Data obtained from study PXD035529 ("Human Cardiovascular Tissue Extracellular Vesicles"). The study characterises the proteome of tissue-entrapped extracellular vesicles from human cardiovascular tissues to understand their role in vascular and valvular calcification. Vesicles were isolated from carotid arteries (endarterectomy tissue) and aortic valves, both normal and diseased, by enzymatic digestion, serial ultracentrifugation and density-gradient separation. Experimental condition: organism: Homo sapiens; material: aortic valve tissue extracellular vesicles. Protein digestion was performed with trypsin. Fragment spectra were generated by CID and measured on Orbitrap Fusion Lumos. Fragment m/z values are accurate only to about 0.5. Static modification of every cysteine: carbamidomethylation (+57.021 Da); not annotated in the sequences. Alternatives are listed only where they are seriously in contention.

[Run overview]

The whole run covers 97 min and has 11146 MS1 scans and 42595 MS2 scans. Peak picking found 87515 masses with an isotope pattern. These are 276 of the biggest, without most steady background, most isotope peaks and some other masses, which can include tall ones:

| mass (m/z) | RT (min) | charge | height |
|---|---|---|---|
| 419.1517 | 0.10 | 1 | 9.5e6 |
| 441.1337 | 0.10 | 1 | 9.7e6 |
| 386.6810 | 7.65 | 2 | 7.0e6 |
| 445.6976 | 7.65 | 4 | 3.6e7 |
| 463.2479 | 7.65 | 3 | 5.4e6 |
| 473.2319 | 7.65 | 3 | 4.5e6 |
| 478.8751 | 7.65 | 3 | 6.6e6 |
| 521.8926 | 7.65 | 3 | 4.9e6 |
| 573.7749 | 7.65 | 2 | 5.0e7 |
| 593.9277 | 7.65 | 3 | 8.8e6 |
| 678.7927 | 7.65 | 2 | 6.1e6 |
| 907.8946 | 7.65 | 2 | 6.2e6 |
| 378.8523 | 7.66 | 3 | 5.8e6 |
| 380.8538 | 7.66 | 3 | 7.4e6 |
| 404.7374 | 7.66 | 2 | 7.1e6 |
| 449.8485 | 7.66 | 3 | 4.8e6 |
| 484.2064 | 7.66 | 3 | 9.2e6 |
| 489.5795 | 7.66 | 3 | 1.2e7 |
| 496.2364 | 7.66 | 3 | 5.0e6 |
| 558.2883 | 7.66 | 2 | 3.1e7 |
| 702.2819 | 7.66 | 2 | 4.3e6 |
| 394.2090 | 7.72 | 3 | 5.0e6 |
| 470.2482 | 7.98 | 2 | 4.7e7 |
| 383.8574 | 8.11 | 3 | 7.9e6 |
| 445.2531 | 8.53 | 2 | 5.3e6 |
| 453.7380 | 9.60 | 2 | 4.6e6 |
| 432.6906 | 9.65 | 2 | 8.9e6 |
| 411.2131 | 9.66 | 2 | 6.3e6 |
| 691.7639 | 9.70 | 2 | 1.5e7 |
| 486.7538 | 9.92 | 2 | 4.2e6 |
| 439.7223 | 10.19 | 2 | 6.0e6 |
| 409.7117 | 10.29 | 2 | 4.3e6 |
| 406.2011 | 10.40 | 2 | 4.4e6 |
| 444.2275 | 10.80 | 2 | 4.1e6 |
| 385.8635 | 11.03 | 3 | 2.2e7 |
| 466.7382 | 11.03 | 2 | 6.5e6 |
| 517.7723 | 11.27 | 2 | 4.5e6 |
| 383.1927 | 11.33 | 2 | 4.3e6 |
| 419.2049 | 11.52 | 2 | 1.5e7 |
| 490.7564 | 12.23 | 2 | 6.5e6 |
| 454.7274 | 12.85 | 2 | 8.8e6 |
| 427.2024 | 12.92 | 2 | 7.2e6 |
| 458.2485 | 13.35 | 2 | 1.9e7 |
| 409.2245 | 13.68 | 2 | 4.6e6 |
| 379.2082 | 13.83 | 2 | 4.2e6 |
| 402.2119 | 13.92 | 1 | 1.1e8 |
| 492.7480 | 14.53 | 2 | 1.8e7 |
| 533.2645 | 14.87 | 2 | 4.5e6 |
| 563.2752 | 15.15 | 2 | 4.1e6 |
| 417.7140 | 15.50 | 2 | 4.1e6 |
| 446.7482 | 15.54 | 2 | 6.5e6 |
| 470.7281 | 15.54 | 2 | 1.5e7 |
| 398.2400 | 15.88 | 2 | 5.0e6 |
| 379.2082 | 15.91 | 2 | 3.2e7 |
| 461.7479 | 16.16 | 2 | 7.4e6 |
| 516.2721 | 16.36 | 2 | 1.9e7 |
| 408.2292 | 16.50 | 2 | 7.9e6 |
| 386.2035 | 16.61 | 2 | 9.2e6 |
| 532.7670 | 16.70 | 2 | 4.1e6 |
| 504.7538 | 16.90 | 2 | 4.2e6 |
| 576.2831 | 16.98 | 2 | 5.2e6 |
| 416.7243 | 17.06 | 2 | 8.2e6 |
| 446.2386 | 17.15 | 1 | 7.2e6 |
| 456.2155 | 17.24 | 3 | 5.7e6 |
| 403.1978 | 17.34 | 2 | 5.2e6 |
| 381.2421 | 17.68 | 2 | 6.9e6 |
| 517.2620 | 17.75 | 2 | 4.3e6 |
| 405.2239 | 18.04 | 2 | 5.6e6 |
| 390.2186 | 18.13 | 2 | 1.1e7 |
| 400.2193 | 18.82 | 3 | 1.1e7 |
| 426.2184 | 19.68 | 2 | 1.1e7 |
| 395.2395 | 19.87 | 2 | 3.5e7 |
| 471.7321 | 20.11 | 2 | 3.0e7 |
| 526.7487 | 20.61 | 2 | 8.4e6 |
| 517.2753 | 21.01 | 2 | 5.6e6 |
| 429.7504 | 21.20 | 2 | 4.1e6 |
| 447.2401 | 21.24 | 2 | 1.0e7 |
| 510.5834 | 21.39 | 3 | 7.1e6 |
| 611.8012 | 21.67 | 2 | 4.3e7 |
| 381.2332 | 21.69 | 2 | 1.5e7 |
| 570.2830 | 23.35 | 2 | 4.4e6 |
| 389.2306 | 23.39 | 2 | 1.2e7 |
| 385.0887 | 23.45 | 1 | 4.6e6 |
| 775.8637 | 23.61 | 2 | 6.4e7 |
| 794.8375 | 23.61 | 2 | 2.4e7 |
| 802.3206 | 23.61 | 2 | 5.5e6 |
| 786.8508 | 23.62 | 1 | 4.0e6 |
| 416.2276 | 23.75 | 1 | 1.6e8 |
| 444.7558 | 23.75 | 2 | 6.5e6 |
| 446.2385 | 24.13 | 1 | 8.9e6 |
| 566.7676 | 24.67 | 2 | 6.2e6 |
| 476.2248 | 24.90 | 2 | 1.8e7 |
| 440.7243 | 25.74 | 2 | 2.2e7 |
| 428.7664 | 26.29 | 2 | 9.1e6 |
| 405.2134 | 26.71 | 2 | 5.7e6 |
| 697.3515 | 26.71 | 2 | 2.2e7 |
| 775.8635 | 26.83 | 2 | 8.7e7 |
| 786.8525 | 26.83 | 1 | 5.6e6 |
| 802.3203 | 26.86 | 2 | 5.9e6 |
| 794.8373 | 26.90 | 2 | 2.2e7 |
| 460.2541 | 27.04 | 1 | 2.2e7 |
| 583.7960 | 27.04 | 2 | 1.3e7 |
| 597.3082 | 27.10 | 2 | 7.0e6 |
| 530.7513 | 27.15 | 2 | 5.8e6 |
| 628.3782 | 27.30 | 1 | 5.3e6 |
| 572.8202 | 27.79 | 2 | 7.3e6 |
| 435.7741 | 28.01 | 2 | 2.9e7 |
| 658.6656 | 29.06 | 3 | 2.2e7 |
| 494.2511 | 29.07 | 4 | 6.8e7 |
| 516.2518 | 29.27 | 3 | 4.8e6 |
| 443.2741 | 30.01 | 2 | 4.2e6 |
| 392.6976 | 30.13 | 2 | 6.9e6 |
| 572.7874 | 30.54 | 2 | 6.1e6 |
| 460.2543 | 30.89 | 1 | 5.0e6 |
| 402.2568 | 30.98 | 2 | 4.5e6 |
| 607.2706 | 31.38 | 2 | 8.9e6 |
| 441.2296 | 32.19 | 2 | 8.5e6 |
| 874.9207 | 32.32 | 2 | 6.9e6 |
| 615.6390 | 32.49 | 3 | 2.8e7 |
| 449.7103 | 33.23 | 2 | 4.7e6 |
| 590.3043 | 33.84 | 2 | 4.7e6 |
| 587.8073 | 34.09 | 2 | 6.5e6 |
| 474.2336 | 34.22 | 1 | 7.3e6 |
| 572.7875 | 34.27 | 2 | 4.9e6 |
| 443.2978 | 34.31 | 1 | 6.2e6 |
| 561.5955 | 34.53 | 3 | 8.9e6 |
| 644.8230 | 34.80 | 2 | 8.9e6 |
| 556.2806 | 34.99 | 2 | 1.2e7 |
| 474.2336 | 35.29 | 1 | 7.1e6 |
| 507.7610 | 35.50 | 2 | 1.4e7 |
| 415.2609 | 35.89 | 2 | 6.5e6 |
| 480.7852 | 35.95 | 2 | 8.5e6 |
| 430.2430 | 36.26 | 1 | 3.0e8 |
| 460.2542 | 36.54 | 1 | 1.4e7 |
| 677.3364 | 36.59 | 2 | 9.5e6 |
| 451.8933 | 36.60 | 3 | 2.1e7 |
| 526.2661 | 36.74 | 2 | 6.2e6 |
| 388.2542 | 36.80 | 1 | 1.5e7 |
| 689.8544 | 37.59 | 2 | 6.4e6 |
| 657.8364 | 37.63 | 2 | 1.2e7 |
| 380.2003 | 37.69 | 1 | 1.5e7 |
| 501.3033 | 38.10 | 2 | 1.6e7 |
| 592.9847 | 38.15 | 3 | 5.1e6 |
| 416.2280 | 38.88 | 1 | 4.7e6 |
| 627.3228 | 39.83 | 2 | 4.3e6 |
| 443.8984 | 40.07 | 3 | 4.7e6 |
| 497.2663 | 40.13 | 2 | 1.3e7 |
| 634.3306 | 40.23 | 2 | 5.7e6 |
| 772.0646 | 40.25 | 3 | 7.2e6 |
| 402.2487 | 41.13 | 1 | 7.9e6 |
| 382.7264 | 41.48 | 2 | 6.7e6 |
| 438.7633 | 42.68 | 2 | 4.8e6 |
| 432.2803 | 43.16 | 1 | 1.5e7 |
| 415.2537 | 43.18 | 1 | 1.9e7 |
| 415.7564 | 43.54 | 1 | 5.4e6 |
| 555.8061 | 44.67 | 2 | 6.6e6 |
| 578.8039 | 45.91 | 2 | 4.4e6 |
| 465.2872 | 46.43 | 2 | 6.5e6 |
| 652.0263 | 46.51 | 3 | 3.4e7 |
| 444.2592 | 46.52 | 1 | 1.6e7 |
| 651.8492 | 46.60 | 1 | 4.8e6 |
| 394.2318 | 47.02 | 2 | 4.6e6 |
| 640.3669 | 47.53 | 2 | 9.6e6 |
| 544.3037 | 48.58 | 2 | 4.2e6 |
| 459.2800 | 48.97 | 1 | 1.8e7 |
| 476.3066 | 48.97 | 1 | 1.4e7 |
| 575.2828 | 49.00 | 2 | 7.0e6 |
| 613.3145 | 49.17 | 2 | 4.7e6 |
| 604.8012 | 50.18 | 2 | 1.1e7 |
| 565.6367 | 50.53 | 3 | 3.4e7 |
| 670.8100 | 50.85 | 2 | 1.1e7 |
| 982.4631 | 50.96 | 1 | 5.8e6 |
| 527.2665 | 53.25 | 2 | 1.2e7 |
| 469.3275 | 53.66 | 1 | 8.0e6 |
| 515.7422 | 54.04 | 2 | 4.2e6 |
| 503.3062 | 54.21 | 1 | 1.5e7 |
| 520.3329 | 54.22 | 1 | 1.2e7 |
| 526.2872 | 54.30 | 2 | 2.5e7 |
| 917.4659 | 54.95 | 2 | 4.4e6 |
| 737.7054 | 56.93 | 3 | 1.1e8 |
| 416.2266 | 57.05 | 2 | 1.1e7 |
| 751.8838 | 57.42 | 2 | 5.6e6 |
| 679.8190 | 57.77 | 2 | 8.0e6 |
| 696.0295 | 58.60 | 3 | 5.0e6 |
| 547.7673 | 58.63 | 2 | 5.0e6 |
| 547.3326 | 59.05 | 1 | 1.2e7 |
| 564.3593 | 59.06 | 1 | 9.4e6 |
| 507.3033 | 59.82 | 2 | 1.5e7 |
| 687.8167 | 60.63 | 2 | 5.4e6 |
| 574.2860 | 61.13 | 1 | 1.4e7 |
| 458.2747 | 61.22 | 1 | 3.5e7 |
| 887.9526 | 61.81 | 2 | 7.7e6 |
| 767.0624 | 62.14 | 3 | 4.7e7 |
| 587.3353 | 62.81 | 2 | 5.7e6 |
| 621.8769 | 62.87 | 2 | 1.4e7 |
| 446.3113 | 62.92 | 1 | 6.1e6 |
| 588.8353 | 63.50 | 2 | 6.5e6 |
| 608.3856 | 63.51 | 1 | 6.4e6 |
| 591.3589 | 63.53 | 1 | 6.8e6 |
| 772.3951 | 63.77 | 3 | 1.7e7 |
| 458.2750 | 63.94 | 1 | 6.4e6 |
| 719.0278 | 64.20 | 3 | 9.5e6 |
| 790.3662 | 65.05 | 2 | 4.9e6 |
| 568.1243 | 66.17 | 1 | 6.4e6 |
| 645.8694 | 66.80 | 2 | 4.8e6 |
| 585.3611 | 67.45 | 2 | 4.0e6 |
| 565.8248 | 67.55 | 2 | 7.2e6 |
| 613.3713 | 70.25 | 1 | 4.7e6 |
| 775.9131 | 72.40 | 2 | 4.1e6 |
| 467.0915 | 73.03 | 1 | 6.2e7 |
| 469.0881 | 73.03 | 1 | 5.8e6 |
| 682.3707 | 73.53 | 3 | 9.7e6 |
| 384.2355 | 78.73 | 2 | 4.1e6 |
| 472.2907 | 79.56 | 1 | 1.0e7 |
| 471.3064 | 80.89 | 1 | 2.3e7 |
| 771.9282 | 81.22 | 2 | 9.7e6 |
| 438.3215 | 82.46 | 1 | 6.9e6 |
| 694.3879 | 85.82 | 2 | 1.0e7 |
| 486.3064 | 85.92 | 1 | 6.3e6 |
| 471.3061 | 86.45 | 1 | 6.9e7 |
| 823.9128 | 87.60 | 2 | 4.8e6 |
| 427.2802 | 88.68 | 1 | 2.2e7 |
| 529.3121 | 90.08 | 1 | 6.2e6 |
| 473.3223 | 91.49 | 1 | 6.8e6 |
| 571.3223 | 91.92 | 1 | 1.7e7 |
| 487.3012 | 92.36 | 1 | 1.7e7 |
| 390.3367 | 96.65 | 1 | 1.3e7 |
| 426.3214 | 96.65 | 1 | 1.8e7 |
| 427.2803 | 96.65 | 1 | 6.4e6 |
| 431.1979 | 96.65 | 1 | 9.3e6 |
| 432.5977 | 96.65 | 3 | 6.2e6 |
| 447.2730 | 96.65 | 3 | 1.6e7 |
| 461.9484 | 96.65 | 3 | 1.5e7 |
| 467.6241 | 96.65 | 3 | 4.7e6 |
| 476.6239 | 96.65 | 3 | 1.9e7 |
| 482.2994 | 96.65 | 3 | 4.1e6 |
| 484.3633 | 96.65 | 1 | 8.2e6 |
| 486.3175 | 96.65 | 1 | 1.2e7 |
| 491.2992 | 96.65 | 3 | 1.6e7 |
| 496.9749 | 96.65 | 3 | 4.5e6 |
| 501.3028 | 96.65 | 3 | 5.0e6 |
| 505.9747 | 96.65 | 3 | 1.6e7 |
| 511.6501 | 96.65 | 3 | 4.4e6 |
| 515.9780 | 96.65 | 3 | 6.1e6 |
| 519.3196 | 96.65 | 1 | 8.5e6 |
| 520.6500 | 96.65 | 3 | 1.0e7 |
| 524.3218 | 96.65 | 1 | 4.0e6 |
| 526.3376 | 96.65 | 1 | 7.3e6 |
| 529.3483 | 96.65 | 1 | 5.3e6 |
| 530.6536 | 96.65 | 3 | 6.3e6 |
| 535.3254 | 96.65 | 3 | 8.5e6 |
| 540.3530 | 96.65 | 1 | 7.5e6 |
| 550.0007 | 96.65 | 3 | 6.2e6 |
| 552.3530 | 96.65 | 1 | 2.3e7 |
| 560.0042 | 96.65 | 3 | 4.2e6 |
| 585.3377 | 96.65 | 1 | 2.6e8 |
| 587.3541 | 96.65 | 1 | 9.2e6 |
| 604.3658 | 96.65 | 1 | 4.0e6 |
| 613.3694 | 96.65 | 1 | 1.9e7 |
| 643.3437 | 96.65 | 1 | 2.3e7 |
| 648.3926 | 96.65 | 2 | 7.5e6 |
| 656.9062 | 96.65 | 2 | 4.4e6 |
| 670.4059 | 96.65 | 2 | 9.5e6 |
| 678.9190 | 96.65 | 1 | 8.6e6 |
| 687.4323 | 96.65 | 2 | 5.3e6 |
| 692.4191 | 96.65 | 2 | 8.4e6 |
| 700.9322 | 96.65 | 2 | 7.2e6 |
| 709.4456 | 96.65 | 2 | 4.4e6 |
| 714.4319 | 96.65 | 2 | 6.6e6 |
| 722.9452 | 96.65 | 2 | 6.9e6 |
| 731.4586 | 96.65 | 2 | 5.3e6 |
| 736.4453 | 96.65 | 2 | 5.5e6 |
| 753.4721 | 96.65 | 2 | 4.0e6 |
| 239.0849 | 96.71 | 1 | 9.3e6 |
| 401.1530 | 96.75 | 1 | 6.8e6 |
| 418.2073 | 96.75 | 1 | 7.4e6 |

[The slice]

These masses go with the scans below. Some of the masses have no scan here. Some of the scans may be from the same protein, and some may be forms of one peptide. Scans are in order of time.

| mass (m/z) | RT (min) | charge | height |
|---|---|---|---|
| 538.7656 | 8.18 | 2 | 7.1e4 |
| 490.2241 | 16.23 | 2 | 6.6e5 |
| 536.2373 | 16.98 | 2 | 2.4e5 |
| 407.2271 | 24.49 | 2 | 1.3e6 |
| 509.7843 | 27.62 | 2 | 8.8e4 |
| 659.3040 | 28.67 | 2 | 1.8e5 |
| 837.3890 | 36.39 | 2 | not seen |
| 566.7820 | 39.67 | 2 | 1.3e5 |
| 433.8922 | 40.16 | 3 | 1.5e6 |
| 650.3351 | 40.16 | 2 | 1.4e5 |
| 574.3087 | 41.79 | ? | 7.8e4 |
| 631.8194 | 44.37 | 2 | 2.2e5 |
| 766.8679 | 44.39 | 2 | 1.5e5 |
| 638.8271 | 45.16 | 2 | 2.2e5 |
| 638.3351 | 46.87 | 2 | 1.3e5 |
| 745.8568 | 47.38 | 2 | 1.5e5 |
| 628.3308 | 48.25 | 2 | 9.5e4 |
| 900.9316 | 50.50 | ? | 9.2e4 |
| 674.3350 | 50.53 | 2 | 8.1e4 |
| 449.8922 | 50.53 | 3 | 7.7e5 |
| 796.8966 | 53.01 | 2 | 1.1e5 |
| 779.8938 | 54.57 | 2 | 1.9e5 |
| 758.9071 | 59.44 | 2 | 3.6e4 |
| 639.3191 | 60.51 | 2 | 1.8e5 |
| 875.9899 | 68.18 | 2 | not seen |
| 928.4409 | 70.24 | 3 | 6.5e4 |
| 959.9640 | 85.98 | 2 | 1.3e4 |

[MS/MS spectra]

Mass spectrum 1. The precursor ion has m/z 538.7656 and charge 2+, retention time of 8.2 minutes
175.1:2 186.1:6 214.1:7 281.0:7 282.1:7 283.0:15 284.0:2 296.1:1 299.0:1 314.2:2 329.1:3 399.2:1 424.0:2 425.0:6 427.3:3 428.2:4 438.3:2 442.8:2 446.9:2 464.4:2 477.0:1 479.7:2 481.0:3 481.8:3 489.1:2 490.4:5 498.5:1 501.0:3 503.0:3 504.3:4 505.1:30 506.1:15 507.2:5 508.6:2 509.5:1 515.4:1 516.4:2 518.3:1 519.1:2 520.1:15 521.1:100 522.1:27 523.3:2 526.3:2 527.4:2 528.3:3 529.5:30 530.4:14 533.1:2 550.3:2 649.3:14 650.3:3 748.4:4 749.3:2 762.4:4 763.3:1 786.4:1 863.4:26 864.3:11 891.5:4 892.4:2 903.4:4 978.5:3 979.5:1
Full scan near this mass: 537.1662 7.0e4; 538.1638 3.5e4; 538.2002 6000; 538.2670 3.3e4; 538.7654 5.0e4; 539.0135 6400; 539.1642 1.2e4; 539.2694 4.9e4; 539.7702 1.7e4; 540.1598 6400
Peak identities:
214.1: b2
329.1: b3
428.2: b4
481.8: y9^2
520.1: y5
529.5: parent-H2O^2
649.3: y6
650.3: y6+i
748.4: y7
749.3: y7+i
863.4: y8
864.3: y8+i
Proposed sequence: NVDVETQSGK
Conf.: 99%
Alternative assignments: none
Source protein: Neuroblast differentiation-associated protein AHNAK (AHNAK, Q09666)

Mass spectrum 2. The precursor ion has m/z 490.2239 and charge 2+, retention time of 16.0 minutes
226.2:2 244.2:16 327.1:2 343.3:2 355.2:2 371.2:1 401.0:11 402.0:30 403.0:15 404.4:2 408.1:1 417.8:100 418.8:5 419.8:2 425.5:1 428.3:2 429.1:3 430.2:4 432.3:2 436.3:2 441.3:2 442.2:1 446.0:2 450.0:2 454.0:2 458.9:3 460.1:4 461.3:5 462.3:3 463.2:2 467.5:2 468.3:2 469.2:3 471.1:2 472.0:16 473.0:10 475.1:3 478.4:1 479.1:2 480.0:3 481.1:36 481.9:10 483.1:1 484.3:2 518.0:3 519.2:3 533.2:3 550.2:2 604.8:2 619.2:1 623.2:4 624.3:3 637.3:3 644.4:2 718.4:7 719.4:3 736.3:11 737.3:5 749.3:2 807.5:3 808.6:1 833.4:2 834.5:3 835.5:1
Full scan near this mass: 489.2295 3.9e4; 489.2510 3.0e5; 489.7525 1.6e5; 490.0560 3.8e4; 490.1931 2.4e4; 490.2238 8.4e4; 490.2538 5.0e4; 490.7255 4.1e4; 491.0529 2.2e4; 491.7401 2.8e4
Peak identities:
244.2: y2
343.3: y3
430.2: y4
481.1: parent-H2O^2
550.2: b5
637.3: b6
718.4: b7-H2O
719.4: b7-H2O+i
736.3: b7
737.3: b7+i
807.5: y7
808.6: y7+i
Proposed sequence: GDM[+31.9898]DVSVPK
Conf.: 70%
Alternative assignments: something unlisted, probability 30%
Source protein: Neuroblast differentiation-associated protein AHNAK (AHNAK, Q09666), if the peptide is right

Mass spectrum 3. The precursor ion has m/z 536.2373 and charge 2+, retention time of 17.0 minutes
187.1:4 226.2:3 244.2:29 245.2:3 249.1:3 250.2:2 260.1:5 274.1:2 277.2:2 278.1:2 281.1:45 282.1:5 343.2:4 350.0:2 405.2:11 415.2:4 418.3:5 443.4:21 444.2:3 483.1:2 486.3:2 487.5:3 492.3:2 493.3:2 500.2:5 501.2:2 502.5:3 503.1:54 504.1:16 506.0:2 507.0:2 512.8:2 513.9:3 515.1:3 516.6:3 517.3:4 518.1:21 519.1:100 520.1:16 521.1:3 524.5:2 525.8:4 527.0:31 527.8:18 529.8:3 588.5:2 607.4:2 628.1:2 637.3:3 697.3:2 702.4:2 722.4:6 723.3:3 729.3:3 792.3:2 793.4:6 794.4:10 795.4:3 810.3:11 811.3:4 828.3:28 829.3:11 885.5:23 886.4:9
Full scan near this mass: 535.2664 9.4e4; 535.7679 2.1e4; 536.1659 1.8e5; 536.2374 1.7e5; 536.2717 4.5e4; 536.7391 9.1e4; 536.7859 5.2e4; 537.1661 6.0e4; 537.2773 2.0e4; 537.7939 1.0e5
Peak identities:
187.1: b2
226.2: y2-H2O
244.2: y2
343.2: y3
443.4: y7^2
527.0: parent-H2O^2
607.4: y5
628.1: b5
722.4: y6
723.3: y6+i
729.3: b6
810.3: b7-H2O
811.3: b7-H2O+i
828.3: b7
829.3: b7+i
885.5: y7
886.4: y7+i
Proposed sequence: GEYDM[+31.9898]TVPK
Conf.: 90%
Alternative assignments: none
Source protein: Neuroblast differentiation-associated protein AHNAK (AHNAK, Q09666)

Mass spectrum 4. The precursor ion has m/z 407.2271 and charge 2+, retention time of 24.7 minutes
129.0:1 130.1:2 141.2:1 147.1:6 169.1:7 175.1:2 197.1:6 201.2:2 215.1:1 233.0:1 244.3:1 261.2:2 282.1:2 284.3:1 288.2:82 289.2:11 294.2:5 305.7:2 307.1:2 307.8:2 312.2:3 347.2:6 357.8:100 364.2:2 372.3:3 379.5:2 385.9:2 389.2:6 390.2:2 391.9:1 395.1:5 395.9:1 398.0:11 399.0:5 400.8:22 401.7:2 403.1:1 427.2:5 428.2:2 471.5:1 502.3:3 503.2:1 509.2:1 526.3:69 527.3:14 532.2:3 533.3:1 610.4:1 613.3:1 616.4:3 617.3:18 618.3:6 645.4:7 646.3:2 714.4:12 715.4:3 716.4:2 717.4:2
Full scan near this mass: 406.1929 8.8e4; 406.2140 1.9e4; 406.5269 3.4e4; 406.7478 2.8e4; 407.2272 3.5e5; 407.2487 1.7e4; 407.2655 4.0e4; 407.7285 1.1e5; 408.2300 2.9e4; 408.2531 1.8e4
Peak identities:
169.1: a2
197.1: b2
288.2: y2
294.2: b3-H2O
312.2: b3
357.8: y6^2
398.0: parent-H2O^2
502.3: y4
526.3: b5
527.3: b5+i
617.3: y5
618.3: y5+i
714.4: y6
715.4: y6+i
Proposed sequence: VPDVDIR
Conf.: 99%
Alternative assignments: none
Source protein: Neuroblast differentiation-associated protein AHNAK (AHNAK, Q09666)

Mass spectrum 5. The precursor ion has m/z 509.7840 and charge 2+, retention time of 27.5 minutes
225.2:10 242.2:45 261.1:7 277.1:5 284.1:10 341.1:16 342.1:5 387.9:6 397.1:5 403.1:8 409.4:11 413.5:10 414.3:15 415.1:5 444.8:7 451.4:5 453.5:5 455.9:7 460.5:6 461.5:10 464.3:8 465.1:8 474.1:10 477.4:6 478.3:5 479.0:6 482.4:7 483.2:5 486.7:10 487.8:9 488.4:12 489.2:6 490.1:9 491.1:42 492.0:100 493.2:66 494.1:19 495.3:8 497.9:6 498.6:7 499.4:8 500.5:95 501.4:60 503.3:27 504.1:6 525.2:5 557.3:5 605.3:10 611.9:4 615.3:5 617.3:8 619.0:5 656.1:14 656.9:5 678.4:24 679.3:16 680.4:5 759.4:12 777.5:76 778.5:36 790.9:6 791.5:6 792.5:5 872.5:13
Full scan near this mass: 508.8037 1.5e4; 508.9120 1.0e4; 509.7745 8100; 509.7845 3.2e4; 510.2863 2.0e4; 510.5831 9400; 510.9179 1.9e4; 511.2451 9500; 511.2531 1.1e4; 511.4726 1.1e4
Peak identities:
225.2: b2-NH3
242.2: b2
341.1: b3
414.3: y4
415.1: y4+i
500.5: parent-H2O^2
605.3: b5
678.4: y6
759.4: b7
777.5: y7
778.5: y7+i
872.5: b8
Proposed sequence: LQVTM[+31.9898]PGIK
Conf.: 85%
Alternative assignments: something unlisted, probability 15%
Source protein: Neuroblast differentiation-associated protein AHNAK (AHNAK, Q09666)

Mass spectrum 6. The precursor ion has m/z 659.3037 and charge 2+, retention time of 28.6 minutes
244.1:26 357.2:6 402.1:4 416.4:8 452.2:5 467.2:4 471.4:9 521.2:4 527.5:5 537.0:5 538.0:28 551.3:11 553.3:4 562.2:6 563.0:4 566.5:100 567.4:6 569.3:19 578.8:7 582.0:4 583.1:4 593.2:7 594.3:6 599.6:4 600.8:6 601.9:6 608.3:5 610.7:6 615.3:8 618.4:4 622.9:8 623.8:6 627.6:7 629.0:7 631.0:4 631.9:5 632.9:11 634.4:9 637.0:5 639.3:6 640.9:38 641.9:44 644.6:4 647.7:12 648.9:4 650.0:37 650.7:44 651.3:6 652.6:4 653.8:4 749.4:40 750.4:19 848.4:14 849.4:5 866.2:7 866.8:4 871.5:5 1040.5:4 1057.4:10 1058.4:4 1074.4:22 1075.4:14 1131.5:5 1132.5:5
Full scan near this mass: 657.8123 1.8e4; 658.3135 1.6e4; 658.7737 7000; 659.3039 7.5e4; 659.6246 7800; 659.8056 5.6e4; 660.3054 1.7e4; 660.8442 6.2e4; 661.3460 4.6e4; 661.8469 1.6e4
Peak identities:
244.1: b3 or y2
357.2: y3
452.2: b5-H2O
471.4: y4
538.0: y9^2
551.3: b6-H2O
566.5: y10^2
569.3: b6
634.4: y5
650.7: parent-H2O^2
749.4: y6
750.4: y6+i
848.4: y7
849.4: y7+i
1057.4: b10-NH3
1058.4: b10-NH3+i
1074.4: b10
1075.4: b10+i
1131.5: y10
1132.5: y10+i
Proposed sequence: GEGPEVDM[+31.9898]NLPK
Conf.: 90%
Alternative assignments: none
Source protein: Neuroblast differentiation-associated protein AHNAK (AHNAK, Q09666)

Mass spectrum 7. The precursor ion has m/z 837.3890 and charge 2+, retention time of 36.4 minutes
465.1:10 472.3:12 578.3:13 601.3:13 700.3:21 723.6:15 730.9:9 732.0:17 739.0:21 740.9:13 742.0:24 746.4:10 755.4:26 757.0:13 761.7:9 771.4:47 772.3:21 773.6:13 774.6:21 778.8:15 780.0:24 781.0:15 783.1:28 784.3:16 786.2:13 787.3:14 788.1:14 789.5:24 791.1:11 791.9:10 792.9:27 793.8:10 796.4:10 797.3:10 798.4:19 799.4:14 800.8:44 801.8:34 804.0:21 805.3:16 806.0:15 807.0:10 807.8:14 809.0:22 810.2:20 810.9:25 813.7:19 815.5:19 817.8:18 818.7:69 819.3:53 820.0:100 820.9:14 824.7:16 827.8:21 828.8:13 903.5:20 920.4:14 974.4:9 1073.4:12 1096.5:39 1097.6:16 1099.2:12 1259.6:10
Peak identities:
472.3: y5
578.3: b5
601.3: y6
700.3: y7
771.4: y8
772.3: y8+i
786.2: b7-H2O
974.4: b9
1073.4: b10
1096.5: y11
1097.6: y11+i
1259.6: y12
Proposed sequence: LDADM[+31.9898]PEVAVEGPNGK
Conf.: 85%
Alternative assignments: something unlisted, probability 15%
Source protein: Neuroblast differentiation-associated protein AHNAK (AHNAK, Q09666)

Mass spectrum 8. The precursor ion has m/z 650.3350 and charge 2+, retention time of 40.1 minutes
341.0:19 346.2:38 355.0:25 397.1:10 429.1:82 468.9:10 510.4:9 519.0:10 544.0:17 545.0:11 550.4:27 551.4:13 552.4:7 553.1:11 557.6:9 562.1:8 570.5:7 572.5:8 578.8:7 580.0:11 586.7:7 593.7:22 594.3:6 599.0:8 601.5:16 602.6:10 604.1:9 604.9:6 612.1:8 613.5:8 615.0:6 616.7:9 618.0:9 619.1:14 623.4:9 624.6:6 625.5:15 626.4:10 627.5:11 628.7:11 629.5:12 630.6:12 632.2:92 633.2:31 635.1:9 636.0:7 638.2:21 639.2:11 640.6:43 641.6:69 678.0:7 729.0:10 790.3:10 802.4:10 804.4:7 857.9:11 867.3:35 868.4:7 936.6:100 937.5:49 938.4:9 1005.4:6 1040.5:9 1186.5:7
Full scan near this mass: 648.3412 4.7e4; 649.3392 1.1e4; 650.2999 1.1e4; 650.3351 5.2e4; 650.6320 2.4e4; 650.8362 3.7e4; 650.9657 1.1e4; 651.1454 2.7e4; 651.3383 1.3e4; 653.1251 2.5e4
Peak identities:
346.2: b3-H2O
397.1: y3
468.9: y8^2
510.4: y4
550.4: y9^2
593.7: y10^2
625.5: y5
641.6: parent-H2O^2
790.3: b7
936.6: y8
937.5: y8+i
1040.5: b9
1186.5: y10
Proposed sequence: ISM[+31.9898]PDVDLHLK
Conf.: 90%
Alternative assignments: none
Source protein: Neuroblast differentiation-associated protein AHNAK (AHNAK, Q09666)

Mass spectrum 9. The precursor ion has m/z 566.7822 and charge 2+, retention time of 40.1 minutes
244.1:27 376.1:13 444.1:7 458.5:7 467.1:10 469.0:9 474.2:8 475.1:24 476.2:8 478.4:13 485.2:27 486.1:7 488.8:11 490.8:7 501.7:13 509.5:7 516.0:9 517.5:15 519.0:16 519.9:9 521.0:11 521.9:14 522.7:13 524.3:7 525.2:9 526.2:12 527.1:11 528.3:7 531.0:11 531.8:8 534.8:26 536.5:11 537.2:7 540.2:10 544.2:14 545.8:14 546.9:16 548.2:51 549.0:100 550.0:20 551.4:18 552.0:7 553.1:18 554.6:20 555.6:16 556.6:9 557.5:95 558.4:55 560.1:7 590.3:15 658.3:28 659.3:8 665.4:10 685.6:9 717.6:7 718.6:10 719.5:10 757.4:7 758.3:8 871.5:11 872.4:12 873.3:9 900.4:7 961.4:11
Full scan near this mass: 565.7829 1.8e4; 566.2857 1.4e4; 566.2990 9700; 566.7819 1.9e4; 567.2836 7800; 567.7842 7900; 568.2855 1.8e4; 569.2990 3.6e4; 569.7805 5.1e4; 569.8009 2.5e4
Peak identities:
244.1: y2
376.1: b3
475.1: b4
476.2: b4+i
485.2: y9^2
557.5: parent-H2O^2
590.3: b5
658.3: y6
659.3: y6+i
757.4: y7
871.5: b8-H2O
872.4: y8
873.3: y8+i
Proposed sequence: M[+31.9898]PDVDISVPK
Conf.: 90%
Alternative assignments: none
Source protein: Neuroblast differentiation-associated protein AHNAK (AHNAK, Q09666)

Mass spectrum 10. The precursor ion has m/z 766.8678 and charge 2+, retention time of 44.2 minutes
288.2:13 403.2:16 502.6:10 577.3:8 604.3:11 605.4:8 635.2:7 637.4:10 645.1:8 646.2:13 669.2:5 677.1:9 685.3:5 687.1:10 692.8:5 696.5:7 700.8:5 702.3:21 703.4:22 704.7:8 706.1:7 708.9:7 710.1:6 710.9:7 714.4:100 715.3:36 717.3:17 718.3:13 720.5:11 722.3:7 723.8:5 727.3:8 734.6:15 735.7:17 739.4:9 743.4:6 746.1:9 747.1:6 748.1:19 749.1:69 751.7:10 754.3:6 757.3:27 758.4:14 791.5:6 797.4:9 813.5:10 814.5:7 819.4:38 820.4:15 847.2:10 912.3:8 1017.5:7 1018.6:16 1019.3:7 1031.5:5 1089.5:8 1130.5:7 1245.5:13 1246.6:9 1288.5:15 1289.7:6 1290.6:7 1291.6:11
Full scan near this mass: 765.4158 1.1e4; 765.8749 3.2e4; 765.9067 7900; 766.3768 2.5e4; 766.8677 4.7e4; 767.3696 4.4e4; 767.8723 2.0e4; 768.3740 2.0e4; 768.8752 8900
Compared with scan 4, the neutral mass is about 719.28 Da heavier. The peaks in common include scan 4's y2 and y6. Moved by the same mass: that scan's b3 to 1031.5 (b9 here), b5 to 1245.5 (b11 here).
Peak identities:
288.2: y2
403.2: y3
646.2: y11^2
696.5: y6-H2O
702.3: b6-H2O
714.4: y6
715.3: y6+i
791.5: a7
813.5: y7
814.5: y7+i
819.4: b7
820.4: b7+i
1031.5: b9
1130.5: b10
1245.5: b11
1246.6: b11+i
1290.6: y11
Proposed sequence: IEGEM[+31.9898]QVPDVDIR
Conf.: 85%
Alternative assignments: something unlisted, probability 15%
Source protein: Neuroblast differentiation-associated protein AHNAK (AHNAK, Q09666)

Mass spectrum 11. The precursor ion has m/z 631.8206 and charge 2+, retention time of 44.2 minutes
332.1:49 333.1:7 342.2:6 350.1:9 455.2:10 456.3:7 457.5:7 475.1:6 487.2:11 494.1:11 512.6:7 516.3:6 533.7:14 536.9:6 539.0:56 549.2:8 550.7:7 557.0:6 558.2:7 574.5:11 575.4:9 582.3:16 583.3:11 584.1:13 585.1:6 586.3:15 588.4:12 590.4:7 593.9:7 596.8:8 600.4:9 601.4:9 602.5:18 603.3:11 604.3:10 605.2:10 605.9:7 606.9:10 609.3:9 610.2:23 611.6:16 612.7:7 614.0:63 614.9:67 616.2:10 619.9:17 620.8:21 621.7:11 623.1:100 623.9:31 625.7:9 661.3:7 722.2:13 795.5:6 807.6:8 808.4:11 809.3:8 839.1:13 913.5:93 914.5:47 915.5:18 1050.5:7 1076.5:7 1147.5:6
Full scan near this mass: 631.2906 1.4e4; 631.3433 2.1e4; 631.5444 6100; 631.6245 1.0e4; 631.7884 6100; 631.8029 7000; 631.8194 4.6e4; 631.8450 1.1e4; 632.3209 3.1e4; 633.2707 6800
Peak identities:
332.1: b3-H2O
350.1: b3
457.5: y8^2
487.2: y4
539.0: y9^2
582.3: y10^2
602.5: y5
623.1: parent-H2O^2
661.3: b6
913.5: y8
914.5: y8+i
1076.5: y9
Proposed sequence: VSM[+31.9898]PDVDLNLK
Conf.: 90%
Alternative assignments: none
Source protein: Neuroblast differentiation-associated protein AHNAK (AHNAK, Q09666)

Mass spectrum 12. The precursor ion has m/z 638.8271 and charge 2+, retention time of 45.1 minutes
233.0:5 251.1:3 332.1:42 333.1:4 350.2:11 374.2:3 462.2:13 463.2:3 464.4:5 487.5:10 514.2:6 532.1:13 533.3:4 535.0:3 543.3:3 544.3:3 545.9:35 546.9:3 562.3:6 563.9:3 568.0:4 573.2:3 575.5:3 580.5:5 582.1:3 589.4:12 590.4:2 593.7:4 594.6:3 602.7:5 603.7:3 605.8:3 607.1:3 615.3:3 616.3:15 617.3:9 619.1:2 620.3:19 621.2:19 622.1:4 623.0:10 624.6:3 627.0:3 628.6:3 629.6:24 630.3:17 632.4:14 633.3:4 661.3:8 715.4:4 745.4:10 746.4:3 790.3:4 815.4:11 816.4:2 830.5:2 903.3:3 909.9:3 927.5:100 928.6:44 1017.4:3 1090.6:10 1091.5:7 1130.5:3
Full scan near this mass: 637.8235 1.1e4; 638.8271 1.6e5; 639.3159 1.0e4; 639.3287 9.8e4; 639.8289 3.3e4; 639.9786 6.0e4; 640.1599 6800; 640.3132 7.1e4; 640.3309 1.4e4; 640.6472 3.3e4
Peak identities:
332.1: b3-H2O
350.2: b3
374.2: y3
464.4: y8^2
487.5: y4
544.3: b5-H2O
545.9: y9^2
562.3: b5
589.4: y10^2
616.3: y5
661.3: b6
715.4: y6
790.3: b7
830.5: y7
927.5: y8
928.6: y8+i
1017.4: b9
1090.6: y9
1091.5: y9+i
1130.5: b10
Proposed sequence: VSM[+31.9898]PDVELNLK
Conf.: 90%
Alternative assignments: none
Source protein: Neuroblast differentiation-associated protein AHNAK (AHNAK, Q09666)

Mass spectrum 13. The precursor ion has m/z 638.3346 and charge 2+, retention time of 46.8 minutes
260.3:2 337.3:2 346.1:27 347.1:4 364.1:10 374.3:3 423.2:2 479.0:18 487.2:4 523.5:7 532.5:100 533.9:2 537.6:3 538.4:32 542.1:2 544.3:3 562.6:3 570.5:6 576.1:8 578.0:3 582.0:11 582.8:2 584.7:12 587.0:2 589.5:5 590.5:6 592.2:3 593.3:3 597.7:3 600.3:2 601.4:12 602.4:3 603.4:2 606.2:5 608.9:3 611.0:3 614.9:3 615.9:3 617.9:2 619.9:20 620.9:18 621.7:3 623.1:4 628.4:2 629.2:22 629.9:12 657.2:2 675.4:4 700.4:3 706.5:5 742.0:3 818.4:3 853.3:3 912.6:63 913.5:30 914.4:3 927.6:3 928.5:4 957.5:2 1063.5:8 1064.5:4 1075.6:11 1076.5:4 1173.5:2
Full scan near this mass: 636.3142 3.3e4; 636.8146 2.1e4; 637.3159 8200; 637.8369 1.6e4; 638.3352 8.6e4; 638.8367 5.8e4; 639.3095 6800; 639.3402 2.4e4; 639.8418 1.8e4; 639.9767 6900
Peak identities:
260.3: y2
346.1: b3-H2O
364.1: b3
374.3: y3
487.2: y4
538.4: y9^2
576.1: b5
582.0: y10^2
601.4: y5
602.4: y5+i
629.2: parent-H2O^2
657.2: b6-H2O
675.4: b6
700.4: y6
912.6: y8
913.5: y8+i
1075.6: y9
1076.5: y9+i
Proposed sequence: ISM[+31.9898]PDVNLNLK
Conf.: 90%
Alternative assignments: none
Source protein: Neuroblast differentiation-associated protein AHNAK (AHNAK, Q09666)

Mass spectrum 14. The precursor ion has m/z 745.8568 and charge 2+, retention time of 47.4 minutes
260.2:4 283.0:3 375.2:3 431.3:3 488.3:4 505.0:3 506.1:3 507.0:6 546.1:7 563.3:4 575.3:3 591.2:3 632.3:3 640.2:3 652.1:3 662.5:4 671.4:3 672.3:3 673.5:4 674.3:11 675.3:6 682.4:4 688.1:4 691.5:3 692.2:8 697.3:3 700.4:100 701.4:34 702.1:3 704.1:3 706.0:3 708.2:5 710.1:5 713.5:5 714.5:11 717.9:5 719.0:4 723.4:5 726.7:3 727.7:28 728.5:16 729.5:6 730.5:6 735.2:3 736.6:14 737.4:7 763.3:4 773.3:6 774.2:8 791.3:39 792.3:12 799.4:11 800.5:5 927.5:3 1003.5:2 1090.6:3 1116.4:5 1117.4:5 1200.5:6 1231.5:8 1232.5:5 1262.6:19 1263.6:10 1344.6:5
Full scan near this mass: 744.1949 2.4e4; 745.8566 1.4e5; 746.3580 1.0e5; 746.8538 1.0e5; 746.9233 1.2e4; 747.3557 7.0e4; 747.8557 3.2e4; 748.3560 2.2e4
Peak identities:
260.2: y2
375.2: y3
488.3: y4
674.3: b6-H2O
682.4: y6-H2O
692.2: b6
700.4: y6
701.4: y6+i
736.6: parent-H2O^2
763.3: a7
773.3: b7-H2O
791.3: b7
792.3: b7+i
799.4: y7
800.5: y7+i
927.5: y8
1003.5: b9
1090.6: y9
1116.4: b10
1231.5: b11
1232.5: b11+i
1262.6: y11
1263.6: y11+i
1344.6: b12
Proposed sequence: VEGDM[+31.9898]QVPDLDIK
Conf.: 90%
Alternative assignments: none
Source protein: Neuroblast differentiation-associated protein AHNAK (AHNAK, Q09666)

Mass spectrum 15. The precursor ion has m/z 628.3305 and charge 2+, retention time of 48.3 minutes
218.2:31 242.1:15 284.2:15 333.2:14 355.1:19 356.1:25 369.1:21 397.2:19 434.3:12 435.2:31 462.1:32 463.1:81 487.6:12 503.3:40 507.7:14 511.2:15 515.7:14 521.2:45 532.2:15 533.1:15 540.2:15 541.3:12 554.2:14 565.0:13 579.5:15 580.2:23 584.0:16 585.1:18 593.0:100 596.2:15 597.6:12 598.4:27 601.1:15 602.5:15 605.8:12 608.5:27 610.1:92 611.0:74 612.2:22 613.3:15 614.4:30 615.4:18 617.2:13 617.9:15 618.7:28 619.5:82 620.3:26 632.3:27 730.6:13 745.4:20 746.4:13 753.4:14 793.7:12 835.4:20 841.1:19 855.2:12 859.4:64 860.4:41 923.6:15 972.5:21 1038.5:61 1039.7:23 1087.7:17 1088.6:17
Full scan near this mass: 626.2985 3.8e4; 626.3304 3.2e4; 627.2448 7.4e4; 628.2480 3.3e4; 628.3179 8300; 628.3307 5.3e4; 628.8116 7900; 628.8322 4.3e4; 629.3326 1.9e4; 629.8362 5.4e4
Peak identities:
218.2: y2
284.2: b3
333.2: y3
369.1: a4
397.2: b4
503.3: y5
511.2: b5
593.0: y11^2
619.5: parent-H2O^2
632.3: y6
745.4: y7
753.4: b7
859.4: y8
860.4: y8+i
923.6: b9
972.5: y9
1038.5: b10
1039.7: b10+i
Proposed sequence: APDINIEGLDAK
Conf.: 99%
Alternative assignments: none
Source protein: Neuroblast differentiation-associated protein AHNAK (AHNAK, Q09666)

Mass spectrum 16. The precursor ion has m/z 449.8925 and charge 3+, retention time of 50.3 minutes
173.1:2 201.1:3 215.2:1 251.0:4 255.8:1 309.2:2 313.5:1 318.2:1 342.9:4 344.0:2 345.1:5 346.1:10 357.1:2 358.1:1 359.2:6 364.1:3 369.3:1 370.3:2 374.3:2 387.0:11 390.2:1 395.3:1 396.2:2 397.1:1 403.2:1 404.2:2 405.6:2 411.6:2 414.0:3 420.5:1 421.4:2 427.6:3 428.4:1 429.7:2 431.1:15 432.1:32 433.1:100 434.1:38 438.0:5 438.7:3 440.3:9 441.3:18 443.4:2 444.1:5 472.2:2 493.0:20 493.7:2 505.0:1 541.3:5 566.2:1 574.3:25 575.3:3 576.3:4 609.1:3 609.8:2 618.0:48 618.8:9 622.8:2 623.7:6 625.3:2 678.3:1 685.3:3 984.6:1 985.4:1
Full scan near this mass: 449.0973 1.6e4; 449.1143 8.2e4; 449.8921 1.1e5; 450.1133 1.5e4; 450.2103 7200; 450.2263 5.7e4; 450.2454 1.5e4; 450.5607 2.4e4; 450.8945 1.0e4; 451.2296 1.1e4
Peak identities:
201.1: b2
346.1: b3-H2O
364.1: b3
387.0: y6^2
493.0: y8^2
574.3: y9^2
576.3: b5
618.0: y10^2
625.3: y5
Proposed sequence: ISM[+31.9898]PDFDLHLK
Conf.: 90%
Alternative assignments: none
Source protein: Neuroblast differentiation-associated protein AHNAK (AHNAK, Q09666)

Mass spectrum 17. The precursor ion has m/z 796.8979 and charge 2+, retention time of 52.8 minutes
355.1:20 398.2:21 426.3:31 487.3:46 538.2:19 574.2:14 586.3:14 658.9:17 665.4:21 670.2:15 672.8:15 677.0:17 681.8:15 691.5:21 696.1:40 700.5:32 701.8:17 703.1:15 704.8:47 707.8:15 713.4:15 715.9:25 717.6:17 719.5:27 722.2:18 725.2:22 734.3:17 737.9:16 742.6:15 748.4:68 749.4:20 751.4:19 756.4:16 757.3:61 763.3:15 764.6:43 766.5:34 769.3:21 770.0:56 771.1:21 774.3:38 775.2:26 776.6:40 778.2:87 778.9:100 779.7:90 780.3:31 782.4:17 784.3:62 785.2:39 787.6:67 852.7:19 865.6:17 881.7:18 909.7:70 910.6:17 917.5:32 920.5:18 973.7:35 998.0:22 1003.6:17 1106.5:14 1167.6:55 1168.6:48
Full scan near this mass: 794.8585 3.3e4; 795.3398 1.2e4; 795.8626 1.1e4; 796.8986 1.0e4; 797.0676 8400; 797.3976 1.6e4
Peak identities:
398.2: a4
426.3: b4
487.3: y4
704.8: y12^2
763.3: b7
787.6: parent-H2O^2
917.5: y8
1106.5: b10
1167.6: y10
1168.6: y10+i
Proposed sequence: SPQISM[+31.9898]SDIDLNLK
Conf.: 40%
Alternative assignments: something unlisted, probability 60%
Source protein: Neuroblast differentiation-associated protein AHNAK (AHNAK, Q09666), if the peptide is right

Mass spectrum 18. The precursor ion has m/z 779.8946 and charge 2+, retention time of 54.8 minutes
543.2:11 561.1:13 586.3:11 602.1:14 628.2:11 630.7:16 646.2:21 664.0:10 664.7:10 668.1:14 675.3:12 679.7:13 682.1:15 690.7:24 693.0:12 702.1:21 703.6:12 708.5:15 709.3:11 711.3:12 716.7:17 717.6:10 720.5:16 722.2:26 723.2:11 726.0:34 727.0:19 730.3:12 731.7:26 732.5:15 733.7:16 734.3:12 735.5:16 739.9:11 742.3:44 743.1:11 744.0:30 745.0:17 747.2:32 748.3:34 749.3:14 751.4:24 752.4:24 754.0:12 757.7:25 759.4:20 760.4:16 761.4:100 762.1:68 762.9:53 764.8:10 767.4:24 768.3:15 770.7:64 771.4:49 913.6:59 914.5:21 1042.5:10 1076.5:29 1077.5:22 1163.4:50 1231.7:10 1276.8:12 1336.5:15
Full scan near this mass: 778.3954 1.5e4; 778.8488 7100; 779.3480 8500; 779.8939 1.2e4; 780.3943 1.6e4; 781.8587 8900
Peak identities:
602.1: y5
628.2: b6-H2O
646.2: b6
770.7: parent-H2O^2
913.6: y8
914.5: y8+i
1076.5: y9
1077.5: y9+i
1163.4: y10
1276.8: y11
Proposed sequence: APNISM[+31.9898]PDVDLNLK
Conf.: 90%
Alternative assignments: none
Source protein: Neuroblast differentiation-associated protein AHNAK (AHNAK, Q09666)

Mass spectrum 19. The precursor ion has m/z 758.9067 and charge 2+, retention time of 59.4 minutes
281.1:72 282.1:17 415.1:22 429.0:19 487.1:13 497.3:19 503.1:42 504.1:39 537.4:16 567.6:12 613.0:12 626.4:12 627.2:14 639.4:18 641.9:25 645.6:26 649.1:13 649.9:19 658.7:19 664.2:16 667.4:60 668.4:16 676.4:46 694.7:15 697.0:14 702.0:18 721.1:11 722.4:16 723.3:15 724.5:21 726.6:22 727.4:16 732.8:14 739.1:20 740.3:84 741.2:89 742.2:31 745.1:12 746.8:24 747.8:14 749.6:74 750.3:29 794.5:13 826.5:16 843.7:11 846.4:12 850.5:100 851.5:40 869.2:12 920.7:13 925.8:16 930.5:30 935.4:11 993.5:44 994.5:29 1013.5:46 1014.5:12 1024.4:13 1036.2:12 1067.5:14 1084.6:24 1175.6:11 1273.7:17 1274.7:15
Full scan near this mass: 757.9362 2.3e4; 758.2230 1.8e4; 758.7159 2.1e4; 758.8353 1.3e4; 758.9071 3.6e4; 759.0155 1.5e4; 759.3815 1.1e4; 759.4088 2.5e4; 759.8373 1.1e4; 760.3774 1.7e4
Peak identities:
415.1: b4-H2O
639.4: a6
667.4: b6
668.4: b6+i
749.6: parent-H2O^2
850.5: y8
851.5: y8+i
1013.5: y9
1014.5: y9+i
1067.5: y10-NH3
1084.6: y10
1273.7: b12
1274.7: b12+i
Proposed sequence: PSTFAYPAPLEVPK
Conf.: 50%
Alternative assignments: something unlisted, probability 50%

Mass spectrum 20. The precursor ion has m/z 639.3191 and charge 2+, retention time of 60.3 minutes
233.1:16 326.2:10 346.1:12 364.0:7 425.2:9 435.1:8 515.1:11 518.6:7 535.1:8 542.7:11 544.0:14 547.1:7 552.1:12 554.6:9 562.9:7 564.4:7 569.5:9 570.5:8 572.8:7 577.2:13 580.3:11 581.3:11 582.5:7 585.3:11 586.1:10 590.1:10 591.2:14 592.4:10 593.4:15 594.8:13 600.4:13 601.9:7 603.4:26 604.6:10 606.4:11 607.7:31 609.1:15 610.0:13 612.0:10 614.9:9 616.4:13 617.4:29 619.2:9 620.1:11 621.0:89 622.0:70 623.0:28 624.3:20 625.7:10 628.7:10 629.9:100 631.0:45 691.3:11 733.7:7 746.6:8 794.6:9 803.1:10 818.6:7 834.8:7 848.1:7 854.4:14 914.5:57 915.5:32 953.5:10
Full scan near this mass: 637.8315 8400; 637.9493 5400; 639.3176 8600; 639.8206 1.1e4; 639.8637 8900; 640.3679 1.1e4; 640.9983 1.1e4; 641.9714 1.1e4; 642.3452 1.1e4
Peak identities: none
Proposed sequence: not identified

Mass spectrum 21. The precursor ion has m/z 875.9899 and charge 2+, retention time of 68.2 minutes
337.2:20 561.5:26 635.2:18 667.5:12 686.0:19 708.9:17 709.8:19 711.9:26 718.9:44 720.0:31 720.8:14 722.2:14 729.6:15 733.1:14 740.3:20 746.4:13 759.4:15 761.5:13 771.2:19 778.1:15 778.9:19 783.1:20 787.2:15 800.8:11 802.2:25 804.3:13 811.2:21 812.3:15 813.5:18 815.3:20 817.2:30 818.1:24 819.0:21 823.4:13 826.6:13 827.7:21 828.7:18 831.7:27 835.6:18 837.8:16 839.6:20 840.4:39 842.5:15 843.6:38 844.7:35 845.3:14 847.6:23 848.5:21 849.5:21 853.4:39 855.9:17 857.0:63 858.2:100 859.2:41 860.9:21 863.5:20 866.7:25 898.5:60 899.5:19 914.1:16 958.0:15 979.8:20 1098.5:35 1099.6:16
Peak identities:
635.2: b7-H2O
711.9: y13^2
722.2: b8-H2O
740.3: b8
847.6: y16^2
853.4: b9
898.5: y8
899.5: y8+i
1098.5: y10
1099.6: y10+i
Proposed sequence: GISAPQVSIPDVNVNLK
Conf.: 55%
Alternative assignments: something unlisted, probability 45%
Source protein: Neuroblast differentiation-associated protein AHNAK (AHNAK, Q09666), if the peptide is right

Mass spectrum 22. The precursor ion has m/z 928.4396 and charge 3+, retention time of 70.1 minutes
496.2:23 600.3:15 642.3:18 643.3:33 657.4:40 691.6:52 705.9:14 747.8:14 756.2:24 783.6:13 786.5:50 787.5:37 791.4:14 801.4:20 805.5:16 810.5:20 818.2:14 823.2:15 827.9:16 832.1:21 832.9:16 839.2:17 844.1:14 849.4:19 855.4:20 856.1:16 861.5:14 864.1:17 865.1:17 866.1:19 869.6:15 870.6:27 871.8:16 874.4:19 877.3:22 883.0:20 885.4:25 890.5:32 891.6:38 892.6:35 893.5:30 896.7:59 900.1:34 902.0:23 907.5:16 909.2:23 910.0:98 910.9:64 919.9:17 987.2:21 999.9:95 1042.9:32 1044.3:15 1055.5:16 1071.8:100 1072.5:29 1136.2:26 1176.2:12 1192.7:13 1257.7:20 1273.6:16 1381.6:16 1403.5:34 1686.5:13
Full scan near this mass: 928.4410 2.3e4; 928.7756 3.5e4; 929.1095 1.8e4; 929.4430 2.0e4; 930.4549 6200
Peak identities:
600.3: y6
642.3: b6
657.4: y7
691.6: y14^2
756.2: y15^2
786.5: y8
869.6: y17^2
885.4: y9
999.9: b19^2
1042.9: y20^2
1071.8: y21^2
1136.2: y22^2
1192.7: y23^2
1273.6: b12
1381.6: y14
Proposed sequence: GDINIEGPSM[+31.9898]NIEGPDLNVEGPEGGLK
Conf.: 85%
Alternative assignments: something unlisted, probability 15%
Source protein: Neuroblast differentiation-associated protein AHNAK (AHNAK, Q09666)

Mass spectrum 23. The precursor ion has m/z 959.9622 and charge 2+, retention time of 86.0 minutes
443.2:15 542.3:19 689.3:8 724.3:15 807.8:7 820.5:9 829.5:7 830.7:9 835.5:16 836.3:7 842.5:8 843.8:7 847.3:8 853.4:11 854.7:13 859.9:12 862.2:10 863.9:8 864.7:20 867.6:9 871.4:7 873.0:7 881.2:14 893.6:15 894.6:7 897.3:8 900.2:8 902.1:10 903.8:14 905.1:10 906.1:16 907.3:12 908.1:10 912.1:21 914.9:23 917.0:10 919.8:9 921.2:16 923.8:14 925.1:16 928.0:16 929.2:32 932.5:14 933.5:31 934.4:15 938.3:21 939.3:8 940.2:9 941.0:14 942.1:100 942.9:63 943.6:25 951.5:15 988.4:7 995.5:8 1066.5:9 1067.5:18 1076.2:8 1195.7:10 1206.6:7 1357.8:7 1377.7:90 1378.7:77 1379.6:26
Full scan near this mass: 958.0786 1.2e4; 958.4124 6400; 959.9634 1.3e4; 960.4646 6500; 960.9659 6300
Peak identities:
443.2: b4
542.3: b5
689.3: y12^2
724.3: y6
835.5: b8-H2O
836.3: b8-H2O+i
853.4: b8
1066.5: y9
1067.5: b10
1195.7: b11
1377.7: y12
1378.7: y12+i
Proposed sequence: VDIDVPDVDVQGPDWHL
Conf.: 85%
Alternative assignments: something unlisted, probability 15%
Source protein: Neuroblast differentiation-associated protein AHNAK (AHNAK, Q09666)

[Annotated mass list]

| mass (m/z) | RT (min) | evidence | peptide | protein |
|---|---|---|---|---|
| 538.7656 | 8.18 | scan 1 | NVDVETQSGK | AHNAK |
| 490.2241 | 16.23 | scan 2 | GDM[+31.9898]DVSVPK (uncertain) | AHNAK, if the peptide is right |
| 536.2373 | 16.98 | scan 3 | GEYDM[+31.9898]TVPK | AHNAK |
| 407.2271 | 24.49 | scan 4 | VPDVDIR | AHNAK |
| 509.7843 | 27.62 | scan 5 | LQVTM[+31.9898]PGIK | AHNAK |
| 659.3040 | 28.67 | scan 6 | GEGPEVDM[+31.9898]NLPK | AHNAK |
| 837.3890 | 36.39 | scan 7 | LDADM[+31.9898]PEVAVEGPNGK | AHNAK |
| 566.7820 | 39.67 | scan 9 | M[+31.9898]PDVDISVPK | AHNAK |
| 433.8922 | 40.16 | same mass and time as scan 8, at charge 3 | ISM[+31.9898]PDVDLHLK | AHNAK |
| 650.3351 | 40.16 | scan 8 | ISM[+31.9898]PDVDLHLK | AHNAK |
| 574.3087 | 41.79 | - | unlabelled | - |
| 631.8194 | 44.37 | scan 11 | VSM[+31.9898]PDVDLNLK | AHNAK |
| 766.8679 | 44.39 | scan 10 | IEGEM[+31.9898]QVPDVDIR | AHNAK |
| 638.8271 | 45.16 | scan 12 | VSM[+31.9898]PDVELNLK | AHNAK |
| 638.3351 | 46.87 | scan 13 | ISM[+31.9898]PDVNLNLK | AHNAK |
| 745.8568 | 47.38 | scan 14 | VEGDM[+31.9898]QVPDLDIK | AHNAK |
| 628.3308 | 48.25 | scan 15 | APDINIEGLDAK | AHNAK |
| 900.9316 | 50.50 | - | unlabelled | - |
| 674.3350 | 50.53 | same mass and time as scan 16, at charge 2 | ISM[+31.9898]PDFDLHLK | AHNAK |
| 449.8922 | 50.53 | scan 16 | ISM[+31.9898]PDFDLHLK | AHNAK |
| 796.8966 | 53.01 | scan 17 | SPQISM[+31.9898]SDIDLNLK (only a guess) | AHNAK, if the peptide is right |
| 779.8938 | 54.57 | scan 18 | APNISM[+31.9898]PDVDLNLK | AHNAK |
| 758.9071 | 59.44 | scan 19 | PSTFAYPAPLEVPK (uncertain) | - |
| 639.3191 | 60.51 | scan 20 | unlabelled | - |
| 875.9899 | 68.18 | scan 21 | GISAPQVSIPDVNVNLK (uncertain) | AHNAK, if the peptide is right |
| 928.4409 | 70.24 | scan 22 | GDINIEGPSM[+31.9898]NIEGPDLNVEGPEGGLK | AHNAK |
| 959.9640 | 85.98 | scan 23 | VDIDVPDVDVQGPDWHL | AHNAK |

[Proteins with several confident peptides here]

- Scans 1, 3, 4, 5, 6, 7, 8, 9, 10, 11, 12, 13, 14, 15, 16, 18, 22 and 23: 18 peptides of Neuroblast differentiation-associated protein AHNAK (AHNAK, Q09666). These scans cover residues 194-203, 244-252, 818-828, 962-970, 1092-1104, 1525-1536, 1781-1791, 2184-2194, 2353-2368, 2450-2463, 2579-2589, 3415-3425, 3501-3527, 3898-3910, 4170-4186, 5145-5154 and 5170-5181 of its 5890 residues. Scans 2, 17 and 21 may belong here too.